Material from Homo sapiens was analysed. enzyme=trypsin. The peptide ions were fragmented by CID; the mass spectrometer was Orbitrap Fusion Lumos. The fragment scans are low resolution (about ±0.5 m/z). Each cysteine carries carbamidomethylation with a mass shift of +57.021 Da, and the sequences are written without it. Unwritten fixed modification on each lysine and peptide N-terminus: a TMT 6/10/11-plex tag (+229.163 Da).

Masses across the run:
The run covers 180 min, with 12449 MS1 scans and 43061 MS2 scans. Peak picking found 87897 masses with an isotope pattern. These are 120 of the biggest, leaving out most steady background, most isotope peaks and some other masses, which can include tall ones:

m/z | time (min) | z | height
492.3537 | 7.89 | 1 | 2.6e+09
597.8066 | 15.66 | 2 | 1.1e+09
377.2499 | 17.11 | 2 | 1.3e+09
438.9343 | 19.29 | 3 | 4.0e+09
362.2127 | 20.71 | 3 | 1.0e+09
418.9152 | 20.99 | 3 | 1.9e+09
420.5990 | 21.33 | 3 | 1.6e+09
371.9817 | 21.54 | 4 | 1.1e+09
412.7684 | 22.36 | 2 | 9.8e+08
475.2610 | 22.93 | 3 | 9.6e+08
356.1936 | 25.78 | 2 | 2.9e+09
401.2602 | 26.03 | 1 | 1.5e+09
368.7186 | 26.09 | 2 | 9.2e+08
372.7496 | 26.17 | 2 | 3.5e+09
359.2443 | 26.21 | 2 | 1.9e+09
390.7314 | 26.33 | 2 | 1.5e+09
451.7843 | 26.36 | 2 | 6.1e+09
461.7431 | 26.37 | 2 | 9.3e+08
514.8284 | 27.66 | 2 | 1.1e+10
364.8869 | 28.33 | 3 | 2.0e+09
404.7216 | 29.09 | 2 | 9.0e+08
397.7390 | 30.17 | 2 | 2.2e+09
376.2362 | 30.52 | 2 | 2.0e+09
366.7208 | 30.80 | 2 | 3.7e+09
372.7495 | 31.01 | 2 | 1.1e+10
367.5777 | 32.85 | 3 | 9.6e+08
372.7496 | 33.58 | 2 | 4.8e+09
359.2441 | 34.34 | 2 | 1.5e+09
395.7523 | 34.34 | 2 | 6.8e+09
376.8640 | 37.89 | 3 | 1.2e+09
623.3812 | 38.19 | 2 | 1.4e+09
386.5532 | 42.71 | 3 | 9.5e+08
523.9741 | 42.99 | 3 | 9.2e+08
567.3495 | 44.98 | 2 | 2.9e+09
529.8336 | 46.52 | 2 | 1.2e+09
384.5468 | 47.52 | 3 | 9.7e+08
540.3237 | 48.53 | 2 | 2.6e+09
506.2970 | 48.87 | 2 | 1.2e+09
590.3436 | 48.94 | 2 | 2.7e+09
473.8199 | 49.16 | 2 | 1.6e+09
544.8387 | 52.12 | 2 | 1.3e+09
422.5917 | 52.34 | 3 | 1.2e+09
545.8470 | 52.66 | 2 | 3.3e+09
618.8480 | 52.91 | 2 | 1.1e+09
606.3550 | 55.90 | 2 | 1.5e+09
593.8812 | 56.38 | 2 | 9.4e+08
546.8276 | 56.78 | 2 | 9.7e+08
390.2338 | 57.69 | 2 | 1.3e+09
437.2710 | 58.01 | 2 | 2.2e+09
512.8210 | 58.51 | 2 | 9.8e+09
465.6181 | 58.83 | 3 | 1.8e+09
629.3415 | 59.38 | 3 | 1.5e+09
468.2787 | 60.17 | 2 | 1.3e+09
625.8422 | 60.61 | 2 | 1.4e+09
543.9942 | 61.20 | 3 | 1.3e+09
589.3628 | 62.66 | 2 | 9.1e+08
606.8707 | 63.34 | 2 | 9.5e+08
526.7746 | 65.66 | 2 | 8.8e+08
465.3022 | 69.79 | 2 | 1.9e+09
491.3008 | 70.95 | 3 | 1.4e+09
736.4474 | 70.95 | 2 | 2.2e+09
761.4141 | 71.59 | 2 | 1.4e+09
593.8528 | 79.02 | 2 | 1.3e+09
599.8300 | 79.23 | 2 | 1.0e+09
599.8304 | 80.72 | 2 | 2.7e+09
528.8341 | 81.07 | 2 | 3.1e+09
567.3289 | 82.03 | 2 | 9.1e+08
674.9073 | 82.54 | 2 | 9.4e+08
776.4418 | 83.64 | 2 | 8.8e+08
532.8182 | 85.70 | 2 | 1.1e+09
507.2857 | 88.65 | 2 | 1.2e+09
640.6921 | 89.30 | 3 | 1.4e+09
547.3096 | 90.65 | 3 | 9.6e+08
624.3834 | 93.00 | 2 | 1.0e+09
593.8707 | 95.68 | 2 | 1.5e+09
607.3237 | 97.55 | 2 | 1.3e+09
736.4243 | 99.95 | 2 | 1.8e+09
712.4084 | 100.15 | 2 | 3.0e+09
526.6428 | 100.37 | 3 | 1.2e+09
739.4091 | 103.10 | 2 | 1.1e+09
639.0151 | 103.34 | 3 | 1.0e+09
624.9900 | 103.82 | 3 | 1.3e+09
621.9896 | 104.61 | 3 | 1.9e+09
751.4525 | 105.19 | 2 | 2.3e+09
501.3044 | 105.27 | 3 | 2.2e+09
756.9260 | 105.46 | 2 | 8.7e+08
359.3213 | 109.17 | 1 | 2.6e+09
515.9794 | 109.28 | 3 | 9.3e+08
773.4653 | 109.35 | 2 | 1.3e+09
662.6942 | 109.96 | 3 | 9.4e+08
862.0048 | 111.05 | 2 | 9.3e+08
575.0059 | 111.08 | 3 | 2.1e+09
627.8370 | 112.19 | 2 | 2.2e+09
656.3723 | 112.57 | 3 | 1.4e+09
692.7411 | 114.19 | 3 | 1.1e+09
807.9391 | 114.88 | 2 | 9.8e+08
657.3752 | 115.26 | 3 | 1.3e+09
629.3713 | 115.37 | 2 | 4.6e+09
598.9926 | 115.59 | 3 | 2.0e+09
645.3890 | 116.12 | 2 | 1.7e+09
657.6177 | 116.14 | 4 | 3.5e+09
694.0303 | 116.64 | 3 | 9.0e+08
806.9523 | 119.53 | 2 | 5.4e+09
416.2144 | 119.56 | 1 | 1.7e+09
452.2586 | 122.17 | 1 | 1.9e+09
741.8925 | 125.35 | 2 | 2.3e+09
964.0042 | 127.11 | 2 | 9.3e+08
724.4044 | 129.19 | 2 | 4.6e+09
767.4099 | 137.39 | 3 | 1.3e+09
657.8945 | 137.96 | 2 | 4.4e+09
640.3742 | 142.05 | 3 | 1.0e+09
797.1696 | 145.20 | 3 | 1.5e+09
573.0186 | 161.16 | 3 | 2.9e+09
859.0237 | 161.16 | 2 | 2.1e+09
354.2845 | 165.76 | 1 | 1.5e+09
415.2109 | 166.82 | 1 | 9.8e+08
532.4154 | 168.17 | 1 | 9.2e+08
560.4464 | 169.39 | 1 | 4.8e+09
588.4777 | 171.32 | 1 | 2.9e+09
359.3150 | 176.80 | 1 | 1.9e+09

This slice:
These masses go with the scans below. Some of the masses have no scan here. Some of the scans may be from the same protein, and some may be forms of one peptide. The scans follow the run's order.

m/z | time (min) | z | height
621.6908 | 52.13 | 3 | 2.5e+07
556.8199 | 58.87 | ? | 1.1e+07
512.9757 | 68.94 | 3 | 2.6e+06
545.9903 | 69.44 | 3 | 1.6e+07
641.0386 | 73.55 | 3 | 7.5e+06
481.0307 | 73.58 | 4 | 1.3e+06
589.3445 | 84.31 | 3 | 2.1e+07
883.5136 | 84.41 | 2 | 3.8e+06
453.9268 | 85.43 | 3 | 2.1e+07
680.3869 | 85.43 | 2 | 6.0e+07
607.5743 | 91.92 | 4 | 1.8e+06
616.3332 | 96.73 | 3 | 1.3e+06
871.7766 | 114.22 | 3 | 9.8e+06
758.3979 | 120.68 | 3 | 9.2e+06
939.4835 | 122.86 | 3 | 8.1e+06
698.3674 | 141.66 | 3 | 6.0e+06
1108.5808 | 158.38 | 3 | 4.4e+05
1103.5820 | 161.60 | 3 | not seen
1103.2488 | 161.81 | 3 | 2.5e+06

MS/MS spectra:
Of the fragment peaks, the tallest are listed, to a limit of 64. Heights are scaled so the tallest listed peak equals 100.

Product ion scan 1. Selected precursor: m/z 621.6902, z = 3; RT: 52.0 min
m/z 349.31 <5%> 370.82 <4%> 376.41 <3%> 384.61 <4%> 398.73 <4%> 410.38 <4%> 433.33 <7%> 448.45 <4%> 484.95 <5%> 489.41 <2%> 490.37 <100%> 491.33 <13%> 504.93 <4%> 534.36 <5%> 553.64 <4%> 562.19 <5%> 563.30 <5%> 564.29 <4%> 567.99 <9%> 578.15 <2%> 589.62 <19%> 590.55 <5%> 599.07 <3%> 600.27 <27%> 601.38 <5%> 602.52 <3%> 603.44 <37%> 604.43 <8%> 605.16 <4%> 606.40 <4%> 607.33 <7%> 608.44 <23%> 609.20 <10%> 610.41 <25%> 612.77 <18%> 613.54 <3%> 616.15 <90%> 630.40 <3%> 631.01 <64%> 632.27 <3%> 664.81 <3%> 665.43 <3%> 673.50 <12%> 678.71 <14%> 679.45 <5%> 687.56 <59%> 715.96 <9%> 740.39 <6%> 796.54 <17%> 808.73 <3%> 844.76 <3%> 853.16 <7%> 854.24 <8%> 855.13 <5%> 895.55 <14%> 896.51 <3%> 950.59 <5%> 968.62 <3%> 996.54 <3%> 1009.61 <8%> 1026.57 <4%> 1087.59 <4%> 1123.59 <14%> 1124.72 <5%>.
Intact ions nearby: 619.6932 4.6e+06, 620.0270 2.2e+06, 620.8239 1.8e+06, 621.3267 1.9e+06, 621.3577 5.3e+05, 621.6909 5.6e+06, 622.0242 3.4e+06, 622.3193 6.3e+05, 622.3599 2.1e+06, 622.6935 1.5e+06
Assignment: QQNPVVNNHIGGK
Confidence: 0.99
Explained peaks:
490.37 → y3
631.01 → b9^2
687.56 → b10^2
603.44 → y4
600.27 → b3
796.54 → b5
1123.59 → b8
678.71 → b10-H2O^2 or b10-NH3^2
895.55 → b6
491.33 → y3 13C
715.96 → b11^2
604.43 → y4 13C
1009.61 → b7
433.33 → y2
740.39 → y5
534.36 → y8^2
484.95 → y7^2
1124.72 → b8 13C
601.38 → b3 13C
896.51 → b6 13C
968.62 → y7
376.41 → y1

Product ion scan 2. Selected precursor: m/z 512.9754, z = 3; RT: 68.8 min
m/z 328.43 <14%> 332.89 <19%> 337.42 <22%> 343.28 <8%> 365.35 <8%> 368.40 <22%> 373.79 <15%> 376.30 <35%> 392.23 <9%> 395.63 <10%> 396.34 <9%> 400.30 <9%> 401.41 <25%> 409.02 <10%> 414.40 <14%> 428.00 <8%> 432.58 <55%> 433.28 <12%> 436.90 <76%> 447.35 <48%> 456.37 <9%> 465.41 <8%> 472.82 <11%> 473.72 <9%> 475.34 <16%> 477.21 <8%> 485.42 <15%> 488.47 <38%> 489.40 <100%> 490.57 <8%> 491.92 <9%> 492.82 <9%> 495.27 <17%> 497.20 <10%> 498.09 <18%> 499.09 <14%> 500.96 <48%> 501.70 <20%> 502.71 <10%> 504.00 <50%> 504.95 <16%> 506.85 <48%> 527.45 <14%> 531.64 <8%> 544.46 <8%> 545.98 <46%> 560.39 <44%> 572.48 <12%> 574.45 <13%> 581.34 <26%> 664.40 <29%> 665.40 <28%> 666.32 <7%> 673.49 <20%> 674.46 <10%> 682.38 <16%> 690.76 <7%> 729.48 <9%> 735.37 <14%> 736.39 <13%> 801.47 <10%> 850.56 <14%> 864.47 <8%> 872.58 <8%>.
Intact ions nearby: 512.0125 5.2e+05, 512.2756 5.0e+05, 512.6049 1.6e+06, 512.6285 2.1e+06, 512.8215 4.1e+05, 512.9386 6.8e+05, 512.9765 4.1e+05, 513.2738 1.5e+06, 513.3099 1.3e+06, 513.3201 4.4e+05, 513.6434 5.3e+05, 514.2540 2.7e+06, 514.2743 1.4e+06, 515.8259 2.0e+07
Assignment: no confident match

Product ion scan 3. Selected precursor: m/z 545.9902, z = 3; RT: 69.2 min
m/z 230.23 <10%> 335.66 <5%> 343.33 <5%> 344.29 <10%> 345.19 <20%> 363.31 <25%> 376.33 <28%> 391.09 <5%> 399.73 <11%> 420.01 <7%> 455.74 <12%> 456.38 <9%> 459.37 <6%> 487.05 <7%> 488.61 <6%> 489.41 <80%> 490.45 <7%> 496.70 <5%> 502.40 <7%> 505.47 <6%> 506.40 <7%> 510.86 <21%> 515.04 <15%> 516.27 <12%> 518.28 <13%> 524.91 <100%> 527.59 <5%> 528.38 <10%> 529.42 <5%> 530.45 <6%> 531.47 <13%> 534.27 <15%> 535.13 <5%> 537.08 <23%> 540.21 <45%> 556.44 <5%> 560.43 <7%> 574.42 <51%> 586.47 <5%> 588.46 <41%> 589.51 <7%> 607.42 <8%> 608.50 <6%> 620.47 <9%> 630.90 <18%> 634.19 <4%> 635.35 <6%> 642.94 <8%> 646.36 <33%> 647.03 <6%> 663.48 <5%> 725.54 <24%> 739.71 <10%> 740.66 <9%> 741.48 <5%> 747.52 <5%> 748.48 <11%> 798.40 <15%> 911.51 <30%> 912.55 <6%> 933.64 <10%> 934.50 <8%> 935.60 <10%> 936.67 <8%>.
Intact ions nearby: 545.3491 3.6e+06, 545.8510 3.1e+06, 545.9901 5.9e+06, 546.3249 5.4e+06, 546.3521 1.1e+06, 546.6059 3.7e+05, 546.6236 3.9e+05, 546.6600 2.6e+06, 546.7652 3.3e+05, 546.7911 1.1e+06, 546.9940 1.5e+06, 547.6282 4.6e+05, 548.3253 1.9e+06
Assignment: DPNNQLHVIK
Confidence: 0.99
Explained peaks:
524.91 → b7^2
489.41 → y2
574.42 → b8^2
540.21 → parent-H2O^3
588.46 → y3
646.36 → y9^2
911.51 → b6
376.33 → y1
363.31 → y4^2
725.54 → y4
345.19 → b1
630.90 → b9^2
798.40 → b5
399.73 → b5^2
528.38 → a3
456.38 → b6^2
420.01 → y5^2
589.51 → y3 13C
490.45 → y2 13C
912.55 → b6 13C
556.44 → b3

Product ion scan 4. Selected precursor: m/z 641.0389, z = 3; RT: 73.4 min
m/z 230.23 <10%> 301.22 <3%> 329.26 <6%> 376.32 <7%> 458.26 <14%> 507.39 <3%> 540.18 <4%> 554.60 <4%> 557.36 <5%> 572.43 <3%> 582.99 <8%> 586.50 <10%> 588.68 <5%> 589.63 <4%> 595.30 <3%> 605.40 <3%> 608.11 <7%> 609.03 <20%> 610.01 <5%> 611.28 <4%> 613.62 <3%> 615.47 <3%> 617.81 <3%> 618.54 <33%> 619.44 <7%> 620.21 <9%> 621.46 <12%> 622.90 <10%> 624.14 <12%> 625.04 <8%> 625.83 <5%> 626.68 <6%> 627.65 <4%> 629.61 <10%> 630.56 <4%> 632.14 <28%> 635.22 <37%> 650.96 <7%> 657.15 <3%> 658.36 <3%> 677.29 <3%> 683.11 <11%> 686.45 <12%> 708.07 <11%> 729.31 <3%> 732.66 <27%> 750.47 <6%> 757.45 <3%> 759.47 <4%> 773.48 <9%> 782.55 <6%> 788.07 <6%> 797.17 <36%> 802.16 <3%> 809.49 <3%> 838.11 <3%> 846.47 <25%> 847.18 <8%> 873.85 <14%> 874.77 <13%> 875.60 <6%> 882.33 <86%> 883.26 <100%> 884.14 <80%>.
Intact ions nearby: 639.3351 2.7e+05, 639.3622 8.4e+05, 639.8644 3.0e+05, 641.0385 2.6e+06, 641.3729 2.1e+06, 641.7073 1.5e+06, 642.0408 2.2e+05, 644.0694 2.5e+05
Assignment: VEVEAGKENMK
Confidence: 0.99
Explained peaks:
635.22 → parent-H2O^3
797.17 → y10^2
618.54 → y7^2
732.66 → y9^2
458.26 → b2
686.45 → b4
621.46 → y3
683.11 → y8^2
708.07 → b9^2
586.50 → b7^2
773.48 → b10^2
582.99 → y6^2
650.96 → b8^2
376.32 → y1
329.26 → b1
750.47 → y4
557.36 → b3
554.60 → y5^2
301.22 → a1
507.39 → y2
757.45 → b5

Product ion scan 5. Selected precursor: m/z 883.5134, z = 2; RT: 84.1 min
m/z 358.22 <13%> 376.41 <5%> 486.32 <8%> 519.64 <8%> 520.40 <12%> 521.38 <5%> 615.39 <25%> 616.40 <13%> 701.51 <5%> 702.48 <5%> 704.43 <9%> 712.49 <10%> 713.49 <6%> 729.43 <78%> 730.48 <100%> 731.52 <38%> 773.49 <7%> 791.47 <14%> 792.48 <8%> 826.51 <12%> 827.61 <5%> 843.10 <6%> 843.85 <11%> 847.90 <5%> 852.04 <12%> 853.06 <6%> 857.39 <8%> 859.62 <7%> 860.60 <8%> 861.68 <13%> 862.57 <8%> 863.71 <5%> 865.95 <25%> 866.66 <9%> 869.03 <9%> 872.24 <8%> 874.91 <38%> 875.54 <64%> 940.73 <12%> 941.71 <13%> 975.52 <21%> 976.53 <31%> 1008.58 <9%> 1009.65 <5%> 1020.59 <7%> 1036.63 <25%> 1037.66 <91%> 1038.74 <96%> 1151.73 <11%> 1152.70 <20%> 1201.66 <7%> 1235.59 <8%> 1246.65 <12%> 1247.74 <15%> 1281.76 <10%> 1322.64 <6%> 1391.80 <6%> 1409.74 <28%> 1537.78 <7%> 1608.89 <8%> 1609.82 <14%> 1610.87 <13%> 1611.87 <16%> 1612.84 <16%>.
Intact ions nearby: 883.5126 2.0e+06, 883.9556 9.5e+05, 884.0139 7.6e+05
Assignment: QQENPPLPLGSK
Confidence: 0.99
Explained peaks:
730.48 → y5
1037.66 → y8
729.43 → b4
731.52 → y5 13C
874.91 → parent-H2O^2
615.39 → b3
1036.63 → b7
358.22 → b1
1246.65 → b9
520.40 → y3
826.51 → b5 or y6-NH3
940.73 → y7
1151.73 → y9
712.49 → y5-H2O or b4-NH3
1008.58 → a7
486.32 → b2
519.64 → y8^2
1020.59 → y8-NH3
1391.80 → y11-NH3
521.38 → y3 13C
376.41 → y1
701.51 → a4

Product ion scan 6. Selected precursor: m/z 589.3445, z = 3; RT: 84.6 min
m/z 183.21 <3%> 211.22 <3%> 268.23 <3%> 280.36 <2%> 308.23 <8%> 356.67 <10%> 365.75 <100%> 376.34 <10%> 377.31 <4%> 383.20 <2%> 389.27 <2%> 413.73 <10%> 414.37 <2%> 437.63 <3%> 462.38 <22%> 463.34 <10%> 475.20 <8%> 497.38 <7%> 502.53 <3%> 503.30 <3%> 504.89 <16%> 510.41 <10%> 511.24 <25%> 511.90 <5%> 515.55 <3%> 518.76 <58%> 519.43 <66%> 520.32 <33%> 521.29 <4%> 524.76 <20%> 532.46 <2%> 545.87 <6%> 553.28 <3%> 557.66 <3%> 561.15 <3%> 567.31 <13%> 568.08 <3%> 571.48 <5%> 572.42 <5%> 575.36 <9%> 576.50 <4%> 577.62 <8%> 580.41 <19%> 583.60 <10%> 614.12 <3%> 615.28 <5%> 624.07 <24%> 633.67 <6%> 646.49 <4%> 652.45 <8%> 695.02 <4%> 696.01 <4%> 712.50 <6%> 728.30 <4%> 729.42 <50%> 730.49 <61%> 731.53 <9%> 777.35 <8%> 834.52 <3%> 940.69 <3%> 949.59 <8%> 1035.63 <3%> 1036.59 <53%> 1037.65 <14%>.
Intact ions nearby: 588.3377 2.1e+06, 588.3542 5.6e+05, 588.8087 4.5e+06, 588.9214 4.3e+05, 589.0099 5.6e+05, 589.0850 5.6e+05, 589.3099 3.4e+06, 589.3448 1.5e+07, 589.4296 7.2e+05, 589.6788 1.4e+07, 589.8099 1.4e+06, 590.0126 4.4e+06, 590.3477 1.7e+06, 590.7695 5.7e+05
The same neutral mass as scan 5, in a different charge state. The peaks in common include scan 5's b4, b7, y1, y3, y5, y7 and y8^2.
Assignment: QQENPPLPLGSK
Confidence: 0.99
Explained peaks:
365.75 → y5^2
519.43 → y8^2
730.49 → y5
518.76 → b7^2
1036.59 → b7
729.42 → b4
520.32 → y3
624.07 → b9^2
462.38 → b6^2
567.31 → b8^2
463.34 → y2
376.34 → y1
583.60 → parent-H2O^3
731.53 → y5 13C
652.45 → b10^2
521.29 → y3 13C
377.31 → y1 13C
940.69 → y7

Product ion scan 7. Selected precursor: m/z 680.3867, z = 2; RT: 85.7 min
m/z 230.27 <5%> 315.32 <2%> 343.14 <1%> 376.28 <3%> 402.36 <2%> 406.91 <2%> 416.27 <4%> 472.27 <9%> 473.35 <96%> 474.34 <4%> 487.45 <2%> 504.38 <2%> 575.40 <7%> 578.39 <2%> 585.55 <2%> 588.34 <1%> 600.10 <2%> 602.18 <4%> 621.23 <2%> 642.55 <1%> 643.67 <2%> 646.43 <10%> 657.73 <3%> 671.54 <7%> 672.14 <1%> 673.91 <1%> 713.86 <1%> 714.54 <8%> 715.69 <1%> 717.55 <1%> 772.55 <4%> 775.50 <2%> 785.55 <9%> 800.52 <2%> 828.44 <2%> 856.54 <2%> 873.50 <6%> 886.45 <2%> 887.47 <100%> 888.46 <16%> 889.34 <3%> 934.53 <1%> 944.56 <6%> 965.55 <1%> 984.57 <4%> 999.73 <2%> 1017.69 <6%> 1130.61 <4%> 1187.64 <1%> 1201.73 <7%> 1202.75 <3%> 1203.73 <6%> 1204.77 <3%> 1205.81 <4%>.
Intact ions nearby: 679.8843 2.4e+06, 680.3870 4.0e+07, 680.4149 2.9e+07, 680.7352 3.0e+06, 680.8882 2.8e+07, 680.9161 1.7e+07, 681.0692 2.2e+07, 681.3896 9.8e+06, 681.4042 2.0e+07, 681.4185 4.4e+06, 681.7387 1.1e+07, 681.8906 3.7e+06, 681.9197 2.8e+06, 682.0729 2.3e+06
Assignment: WAGVEDPK
Confidence: 0.99
Explained peaks:
887.47 → b6
473.35 → y2
888.46 → b6 13C
671.54 → parent-H2O^2
873.50 → y6
944.56 → y7
416.27 → b1
984.57 → b7
474.34 → y2 13C
772.55 → b5
376.28 → y1
856.54 → y6-NH3
588.34 → y3

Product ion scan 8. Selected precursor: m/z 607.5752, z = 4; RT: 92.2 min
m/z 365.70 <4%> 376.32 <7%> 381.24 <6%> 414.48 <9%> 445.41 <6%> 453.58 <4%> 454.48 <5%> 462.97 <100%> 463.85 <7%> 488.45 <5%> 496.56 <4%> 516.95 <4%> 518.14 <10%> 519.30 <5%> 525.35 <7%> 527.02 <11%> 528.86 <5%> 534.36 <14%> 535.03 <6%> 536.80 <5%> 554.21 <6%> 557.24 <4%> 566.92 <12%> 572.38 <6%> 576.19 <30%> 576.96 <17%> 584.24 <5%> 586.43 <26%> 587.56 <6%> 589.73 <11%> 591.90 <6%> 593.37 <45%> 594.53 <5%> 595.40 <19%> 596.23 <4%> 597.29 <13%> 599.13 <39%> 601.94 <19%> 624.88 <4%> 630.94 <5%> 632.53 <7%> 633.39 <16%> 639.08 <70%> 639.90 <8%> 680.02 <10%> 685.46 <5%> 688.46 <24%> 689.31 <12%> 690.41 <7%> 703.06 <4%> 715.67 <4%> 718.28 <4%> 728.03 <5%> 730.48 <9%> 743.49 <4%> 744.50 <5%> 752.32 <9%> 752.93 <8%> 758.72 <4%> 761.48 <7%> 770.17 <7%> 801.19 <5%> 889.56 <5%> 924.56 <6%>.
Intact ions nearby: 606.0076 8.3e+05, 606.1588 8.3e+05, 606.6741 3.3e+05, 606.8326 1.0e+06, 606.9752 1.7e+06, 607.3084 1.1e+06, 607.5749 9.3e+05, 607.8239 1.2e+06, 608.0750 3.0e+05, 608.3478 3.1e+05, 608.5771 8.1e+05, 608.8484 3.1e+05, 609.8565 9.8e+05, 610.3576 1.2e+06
Assignment: TTSLEQCNIVQPPPPCK
Confidence: 0.99
Explained peaks:
462.97 → y6^2
639.08 → b9^2
576.19 → y8^2
688.46 → b10^2
633.39 → y3
527.02 → y7^2
414.48 → y5^2 or b2-H2O
730.48 → y4
752.32 → b11^2
761.48 → b5
376.32 → y1
632.53 → b4
924.56 → y6

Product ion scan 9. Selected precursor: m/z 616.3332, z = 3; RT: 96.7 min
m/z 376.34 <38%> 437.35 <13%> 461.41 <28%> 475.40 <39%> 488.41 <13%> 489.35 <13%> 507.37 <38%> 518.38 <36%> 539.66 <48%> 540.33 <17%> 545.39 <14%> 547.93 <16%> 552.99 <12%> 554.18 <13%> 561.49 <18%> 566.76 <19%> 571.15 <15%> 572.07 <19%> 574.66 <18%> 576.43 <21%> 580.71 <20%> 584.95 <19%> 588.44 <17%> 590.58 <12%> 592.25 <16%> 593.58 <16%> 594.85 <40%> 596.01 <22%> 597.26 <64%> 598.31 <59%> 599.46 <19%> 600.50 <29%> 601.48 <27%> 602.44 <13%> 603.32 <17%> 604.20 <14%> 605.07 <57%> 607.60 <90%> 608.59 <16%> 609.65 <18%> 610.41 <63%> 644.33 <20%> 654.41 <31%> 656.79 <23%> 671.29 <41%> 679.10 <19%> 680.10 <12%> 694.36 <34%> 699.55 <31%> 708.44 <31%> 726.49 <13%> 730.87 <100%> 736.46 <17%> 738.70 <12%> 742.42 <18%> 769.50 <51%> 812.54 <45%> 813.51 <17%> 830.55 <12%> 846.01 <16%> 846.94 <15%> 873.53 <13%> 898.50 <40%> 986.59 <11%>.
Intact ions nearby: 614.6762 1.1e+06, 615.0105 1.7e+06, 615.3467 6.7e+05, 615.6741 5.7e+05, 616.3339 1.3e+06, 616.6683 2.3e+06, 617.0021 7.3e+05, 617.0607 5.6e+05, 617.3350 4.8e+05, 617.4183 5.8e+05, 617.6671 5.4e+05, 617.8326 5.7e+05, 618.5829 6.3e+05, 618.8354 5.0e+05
Assignment: NNLQIHEDFMK
Confidence: 0.99
Explained peaks:
597.26 → b8^2
610.41 → parent-H2O^3
769.50 → y4
539.66 → b7^2
812.54 → b5
671.29 → b9^2
898.50 → y5
475.40 → b6^2
376.34 → y1
507.37 → y2
518.38 → y6^2
699.55 → b4
654.41 → y3
813.51 → b5 13C
736.46 → b10^2

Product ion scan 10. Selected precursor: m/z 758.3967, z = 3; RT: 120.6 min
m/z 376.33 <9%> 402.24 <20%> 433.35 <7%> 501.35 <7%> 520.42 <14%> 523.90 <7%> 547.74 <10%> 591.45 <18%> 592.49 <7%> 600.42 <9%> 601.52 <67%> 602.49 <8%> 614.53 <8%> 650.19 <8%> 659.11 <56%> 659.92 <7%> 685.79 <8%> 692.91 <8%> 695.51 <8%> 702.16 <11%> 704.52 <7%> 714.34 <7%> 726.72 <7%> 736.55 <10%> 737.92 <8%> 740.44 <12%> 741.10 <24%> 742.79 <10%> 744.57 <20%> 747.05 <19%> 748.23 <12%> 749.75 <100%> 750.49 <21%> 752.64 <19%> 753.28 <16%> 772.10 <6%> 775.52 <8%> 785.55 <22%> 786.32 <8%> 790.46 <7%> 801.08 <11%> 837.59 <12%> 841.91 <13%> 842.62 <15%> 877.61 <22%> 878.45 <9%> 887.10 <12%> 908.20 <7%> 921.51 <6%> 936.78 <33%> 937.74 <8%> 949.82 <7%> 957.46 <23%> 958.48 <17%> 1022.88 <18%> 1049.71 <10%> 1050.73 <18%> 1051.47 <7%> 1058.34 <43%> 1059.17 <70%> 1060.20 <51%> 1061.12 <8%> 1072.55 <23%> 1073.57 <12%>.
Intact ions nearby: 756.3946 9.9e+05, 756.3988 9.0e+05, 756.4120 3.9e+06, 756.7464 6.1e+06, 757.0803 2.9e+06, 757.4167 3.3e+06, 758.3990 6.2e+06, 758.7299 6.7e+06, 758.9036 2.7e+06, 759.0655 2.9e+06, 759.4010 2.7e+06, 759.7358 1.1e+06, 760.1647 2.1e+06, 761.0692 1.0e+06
Assignment: no reliable match

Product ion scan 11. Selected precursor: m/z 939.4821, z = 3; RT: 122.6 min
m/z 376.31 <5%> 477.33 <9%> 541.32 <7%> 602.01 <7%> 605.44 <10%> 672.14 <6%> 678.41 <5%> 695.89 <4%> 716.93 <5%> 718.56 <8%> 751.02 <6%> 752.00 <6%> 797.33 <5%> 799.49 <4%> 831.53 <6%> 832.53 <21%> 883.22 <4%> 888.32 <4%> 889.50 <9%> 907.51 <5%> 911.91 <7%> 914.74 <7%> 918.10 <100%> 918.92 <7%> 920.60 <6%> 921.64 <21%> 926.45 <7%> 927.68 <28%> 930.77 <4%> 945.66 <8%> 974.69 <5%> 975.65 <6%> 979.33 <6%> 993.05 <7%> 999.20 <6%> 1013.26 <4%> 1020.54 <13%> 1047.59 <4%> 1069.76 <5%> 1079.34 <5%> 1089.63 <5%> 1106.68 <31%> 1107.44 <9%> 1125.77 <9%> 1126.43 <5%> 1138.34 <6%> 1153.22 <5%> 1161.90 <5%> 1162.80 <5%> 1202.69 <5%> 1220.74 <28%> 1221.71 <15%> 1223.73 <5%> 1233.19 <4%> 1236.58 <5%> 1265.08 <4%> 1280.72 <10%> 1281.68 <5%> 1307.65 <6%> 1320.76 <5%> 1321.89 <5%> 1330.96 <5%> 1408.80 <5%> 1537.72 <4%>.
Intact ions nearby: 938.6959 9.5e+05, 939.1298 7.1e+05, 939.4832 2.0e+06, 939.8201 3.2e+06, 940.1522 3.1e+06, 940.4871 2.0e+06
Assignment: NSTEDIMSLSTQGDYINLQTK
Confidence: 0.99
Explained peaks:
1106.68 → b18^2
1220.74 → b9
927.68 → b15-H2O^2 or y6-H2O
832.53 → y5
1221.71 → b9 13C
1020.54 → b7
605.44 → y3
1280.72 → y9
889.50 → b6
477.33 → y2
945.66 → y6
718.56 → y4
993.05 → b16^2
1307.65 → b10
1202.69 → b9-H2O
1089.63 → b8-H2O
376.31 → y1
1223.73 → y8
1281.68 → y9 13C

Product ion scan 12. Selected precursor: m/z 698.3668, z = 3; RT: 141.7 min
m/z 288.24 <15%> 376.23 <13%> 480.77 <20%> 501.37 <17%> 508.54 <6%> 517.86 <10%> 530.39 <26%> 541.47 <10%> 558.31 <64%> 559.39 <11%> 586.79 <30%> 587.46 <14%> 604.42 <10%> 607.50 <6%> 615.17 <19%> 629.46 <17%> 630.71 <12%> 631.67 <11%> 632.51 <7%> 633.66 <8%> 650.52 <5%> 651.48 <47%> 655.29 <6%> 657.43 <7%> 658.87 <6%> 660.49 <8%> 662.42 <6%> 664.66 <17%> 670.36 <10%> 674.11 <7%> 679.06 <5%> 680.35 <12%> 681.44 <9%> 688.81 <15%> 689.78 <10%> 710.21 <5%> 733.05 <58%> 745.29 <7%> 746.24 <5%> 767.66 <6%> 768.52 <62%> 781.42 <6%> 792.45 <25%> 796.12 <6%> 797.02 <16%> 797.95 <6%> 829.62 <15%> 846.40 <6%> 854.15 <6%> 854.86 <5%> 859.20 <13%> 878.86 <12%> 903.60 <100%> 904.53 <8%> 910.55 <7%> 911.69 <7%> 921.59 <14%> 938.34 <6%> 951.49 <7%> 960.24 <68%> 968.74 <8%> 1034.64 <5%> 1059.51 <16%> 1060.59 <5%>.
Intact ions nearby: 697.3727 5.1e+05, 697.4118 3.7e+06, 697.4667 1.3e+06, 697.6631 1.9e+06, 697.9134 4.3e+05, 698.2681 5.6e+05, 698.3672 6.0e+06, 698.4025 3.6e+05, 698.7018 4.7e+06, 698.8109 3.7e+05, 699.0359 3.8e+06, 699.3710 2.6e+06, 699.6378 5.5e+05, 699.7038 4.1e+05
Assignment: NIDAGEMVIEYAGNVIR
Confidence: 0.99
Explained peaks:
903.60 → b15^2
960.24 → b16^2
558.31 → y5
768.52 → b12^2
733.05 → b11^2
651.48 → b10^2
586.79 → b9^2
530.39 → b8^2
792.45 → y7
501.37 → y4
629.46 → y6
1059.51 → b8
797.02 → b13^2
288.24 → y2
829.62 → b6
921.59 → y8
559.39 → y5 13C
517.86 → y9^2
854.15 → b14^2
1034.64 → y9
1060.59 → b8 13C

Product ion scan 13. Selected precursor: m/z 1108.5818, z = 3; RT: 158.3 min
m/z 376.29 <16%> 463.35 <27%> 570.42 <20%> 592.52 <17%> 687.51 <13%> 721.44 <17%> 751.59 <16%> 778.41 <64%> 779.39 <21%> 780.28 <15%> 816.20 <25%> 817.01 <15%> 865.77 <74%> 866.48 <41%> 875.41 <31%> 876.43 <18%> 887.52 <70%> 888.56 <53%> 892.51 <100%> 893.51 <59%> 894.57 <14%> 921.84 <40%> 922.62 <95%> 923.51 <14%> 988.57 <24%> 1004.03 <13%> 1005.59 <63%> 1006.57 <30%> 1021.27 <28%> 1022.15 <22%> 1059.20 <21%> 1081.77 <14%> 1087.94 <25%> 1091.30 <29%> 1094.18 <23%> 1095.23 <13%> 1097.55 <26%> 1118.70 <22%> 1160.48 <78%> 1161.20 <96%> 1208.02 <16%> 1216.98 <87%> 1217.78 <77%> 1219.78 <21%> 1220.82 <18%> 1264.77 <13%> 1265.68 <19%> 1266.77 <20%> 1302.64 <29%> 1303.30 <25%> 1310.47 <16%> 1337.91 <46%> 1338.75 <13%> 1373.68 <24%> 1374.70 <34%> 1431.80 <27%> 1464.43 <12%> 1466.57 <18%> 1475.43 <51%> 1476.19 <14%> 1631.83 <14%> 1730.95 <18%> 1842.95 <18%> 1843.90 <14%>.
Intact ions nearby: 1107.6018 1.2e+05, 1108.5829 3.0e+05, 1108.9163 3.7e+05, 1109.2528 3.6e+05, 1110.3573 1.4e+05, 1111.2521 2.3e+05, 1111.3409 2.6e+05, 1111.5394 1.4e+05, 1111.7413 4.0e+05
Assignment: QLVTSEPEM[+15.9949]IGAEVISEFLINGEESK
Confidence: 0.99
Explained peaks:
892.51 → y6
1216.98 → b20^2
1160.48 → b19^2
865.77 → b14^2
887.52 → b6
778.41 → y5
1005.59 → y7
893.51 → y6 13C
921.84 → b15^2
1006.57 → y7 13C
1302.64 → b22^2
1021.27 → b17-H2O^2
463.35 → y2
816.20 → b13^2
1373.68 → b10
988.57 → y7-NH3
1118.70 → y8
779.39 → y5 13C
570.42 → b3
1265.68 → y9
1842.95 → b15
592.52 → y3
721.44 → y4
751.59 → b12^2
376.29 → y1
1843.90 → b15 13C
1264.77 → b21-H2O^2
687.51 → b10^2

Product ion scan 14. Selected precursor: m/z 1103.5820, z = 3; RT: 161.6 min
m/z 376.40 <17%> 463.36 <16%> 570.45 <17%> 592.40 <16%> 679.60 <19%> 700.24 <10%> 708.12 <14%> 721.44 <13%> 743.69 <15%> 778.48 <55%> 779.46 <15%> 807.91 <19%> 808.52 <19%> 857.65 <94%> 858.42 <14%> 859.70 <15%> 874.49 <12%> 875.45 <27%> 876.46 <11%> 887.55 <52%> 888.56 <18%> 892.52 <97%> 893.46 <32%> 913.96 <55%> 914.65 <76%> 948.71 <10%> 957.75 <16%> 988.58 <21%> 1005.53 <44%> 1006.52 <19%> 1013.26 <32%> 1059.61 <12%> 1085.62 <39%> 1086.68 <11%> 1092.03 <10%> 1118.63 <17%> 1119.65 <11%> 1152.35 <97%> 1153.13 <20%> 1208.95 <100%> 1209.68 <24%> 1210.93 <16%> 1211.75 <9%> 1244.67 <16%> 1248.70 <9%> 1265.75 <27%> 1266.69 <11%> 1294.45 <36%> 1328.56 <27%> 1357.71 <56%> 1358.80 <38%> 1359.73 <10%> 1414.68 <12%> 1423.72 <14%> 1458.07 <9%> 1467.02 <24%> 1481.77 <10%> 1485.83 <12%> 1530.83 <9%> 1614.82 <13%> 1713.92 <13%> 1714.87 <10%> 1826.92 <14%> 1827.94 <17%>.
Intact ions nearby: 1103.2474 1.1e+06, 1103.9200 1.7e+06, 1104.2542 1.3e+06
Assignment: QLVTSEPEMIGAEVISEFLINGEESK picked at isotope +1
Confidence: 0.98
Explained peaks:
1208.95 → b20^2
892.52 → y6
1152.35 → b19^2
857.65 → b14^2
1357.71 → b10
778.48 → y5
913.96 → b15^2
887.55 → b6
1005.53 → y7
1085.62 → a8
1294.45 → b22^2
893.46 → y6 13C
1013.26 → b17-H2O^2
1265.75 → y9
875.45 → y6-NH3
1467.02 → b25^2 or y25-H2O^2
988.58 → y7-NH3
679.60 → b10^2
807.91 → b13^2
1006.52 → y7 13C
888.56 → b6 13C
1118.63 → y8
570.45 → b3
1827.94 → b15 13C
376.40 → y1
957.75 → b16^2
592.40 → y3
463.36 → y2
1244.67 → b9
779.46 → y5 13C
1826.92 → b15
1423.72 → b24^2
708.12 → b11^2
721.44 → y4
1614.82 → b13
1713.92 → b14
1485.83 → b12
874.49 → y6-H2O
876.46 → y6-NH3 13C
1119.65 → y8 13C
1266.69 → y9 13C
1714.87 → b14 13C
948.71 → b16-H2O^2
1481.77 → y11
1248.70 → y9-NH3

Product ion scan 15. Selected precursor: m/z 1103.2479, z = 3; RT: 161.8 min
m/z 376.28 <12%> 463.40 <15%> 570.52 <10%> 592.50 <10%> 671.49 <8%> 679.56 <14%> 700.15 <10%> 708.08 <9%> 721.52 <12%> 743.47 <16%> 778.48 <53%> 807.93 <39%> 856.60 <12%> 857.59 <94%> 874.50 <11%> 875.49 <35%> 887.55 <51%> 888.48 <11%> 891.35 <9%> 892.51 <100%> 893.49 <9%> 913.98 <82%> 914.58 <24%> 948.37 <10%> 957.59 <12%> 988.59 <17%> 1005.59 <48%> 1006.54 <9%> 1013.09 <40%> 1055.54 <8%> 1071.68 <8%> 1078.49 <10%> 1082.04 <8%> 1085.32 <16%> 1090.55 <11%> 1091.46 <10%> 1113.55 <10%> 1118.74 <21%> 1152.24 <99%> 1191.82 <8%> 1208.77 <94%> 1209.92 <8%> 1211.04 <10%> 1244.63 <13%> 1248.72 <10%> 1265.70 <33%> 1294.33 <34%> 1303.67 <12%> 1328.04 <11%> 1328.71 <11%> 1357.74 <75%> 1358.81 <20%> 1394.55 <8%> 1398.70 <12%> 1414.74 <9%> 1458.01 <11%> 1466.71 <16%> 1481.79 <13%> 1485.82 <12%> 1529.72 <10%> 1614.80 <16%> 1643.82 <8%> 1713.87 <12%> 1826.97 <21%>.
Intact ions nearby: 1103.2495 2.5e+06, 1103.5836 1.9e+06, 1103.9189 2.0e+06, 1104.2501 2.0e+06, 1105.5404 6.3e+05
Compared with scan 13, the neutral mass is about 16.00 Da lighter. Recurring here: scan 13's y2, y3, y4, y5, y6, y7, y8 and y9. Shifted by that mass, divided by the ion's charge: that scan's b10 to 1357.74, b10^2 to 679.56, b12^2 to 743.47, b13^2 to 807.93, b14^2 to 857.59.
Assignment: QLVTSEPEMIGAEVISEFLINGEESK
Confidence: 0.99
Explained peaks:
892.51 → y6
1152.24 → b19^2
1208.77 → b20^2
857.59 → b14^2
913.98 → b15^2
1357.74 → b10
778.48 → y5
887.55 → b6
1005.59 → y7
1013.09 → b17-H2O^2
807.93 → b13^2
875.49 → y6-NH3
1294.33 → b22^2
1265.70 → y9
1118.74 → y8
1826.97 → b15
988.59 → y7-NH3
743.47 → b12^2
1466.71 → b25^2 or y25-H2O^2
1614.80 → b13
463.40 → y2
679.56 → b10^2
1481.79 → y11
1244.63 → b9
957.59 → b16^2
721.52 → y4
376.28 → y1
1713.87 → b14
1485.82 → b12
888.48 → b6 13C
1458.01 → b25-H2O^2
874.50 → y6-H2O
592.50 → y3
1248.72 → y9-NH3
1113.55 → b8
570.52 → b3
1211.04 → y20^2
893.49 → y6 13C
1006.54 → y7 13C
1414.74 → b11
708.08 → b11^2
671.49 → b4

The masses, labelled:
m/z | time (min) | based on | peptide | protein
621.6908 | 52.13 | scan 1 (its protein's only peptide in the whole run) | QQNPVVNNHIGGK | INTS6 (rests on one peptide)
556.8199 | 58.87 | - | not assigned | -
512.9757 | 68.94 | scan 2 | not assigned | -
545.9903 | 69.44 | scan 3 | DPNNQLHVIK | TRAPPC8
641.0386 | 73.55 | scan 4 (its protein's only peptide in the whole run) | VEVEAGKENMK | CNNM4 (rests on one peptide)
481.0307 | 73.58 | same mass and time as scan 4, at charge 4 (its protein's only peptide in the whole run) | VEVEAGKENMK | CNNM4 (rests on one peptide)
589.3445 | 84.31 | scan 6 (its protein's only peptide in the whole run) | QQENPPLPLGSK | SPINT2 (rests on one peptide)
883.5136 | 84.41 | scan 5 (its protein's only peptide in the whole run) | QQENPPLPLGSK | SPINT2 (rests on one peptide)
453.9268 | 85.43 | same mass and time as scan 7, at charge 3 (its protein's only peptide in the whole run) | WAGVEDPK | IMP4 (rests on one peptide)
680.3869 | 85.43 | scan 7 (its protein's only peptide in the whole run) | WAGVEDPK | IMP4 (rests on one peptide)
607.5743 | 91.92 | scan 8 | TTSLEQCNIVQPPPPCK | RLF
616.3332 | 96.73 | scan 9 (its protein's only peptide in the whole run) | NNLQIHEDFMK | ZNF227 (rests on one peptide)
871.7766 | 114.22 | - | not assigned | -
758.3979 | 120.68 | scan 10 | not assigned | -
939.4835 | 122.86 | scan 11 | NSTEDIMSLSTQGDYINLQTK | RAB29
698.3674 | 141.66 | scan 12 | NIDAGEMVIEYAGNVIR | KMT2A
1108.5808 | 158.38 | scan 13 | QLVTSEPEM[+15.9949]IGAEVISEFLINGEESK | TRAPPC8
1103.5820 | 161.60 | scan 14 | QLVTSEPEMIGAEVISEFLINGEESK picked at isotope +1 | TRAPPC8
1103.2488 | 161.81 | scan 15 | QLVTSEPEMIGAEVISEFLINGEESK | TRAPPC8

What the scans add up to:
- Scans 3, 13, 14 and 15: 2 peptides of Trafficking protein particle complex subunit 8 (TRAPPC8, Q9Y2L5). These scans cover residues 57-66 and 795-820 of its 1435 residues.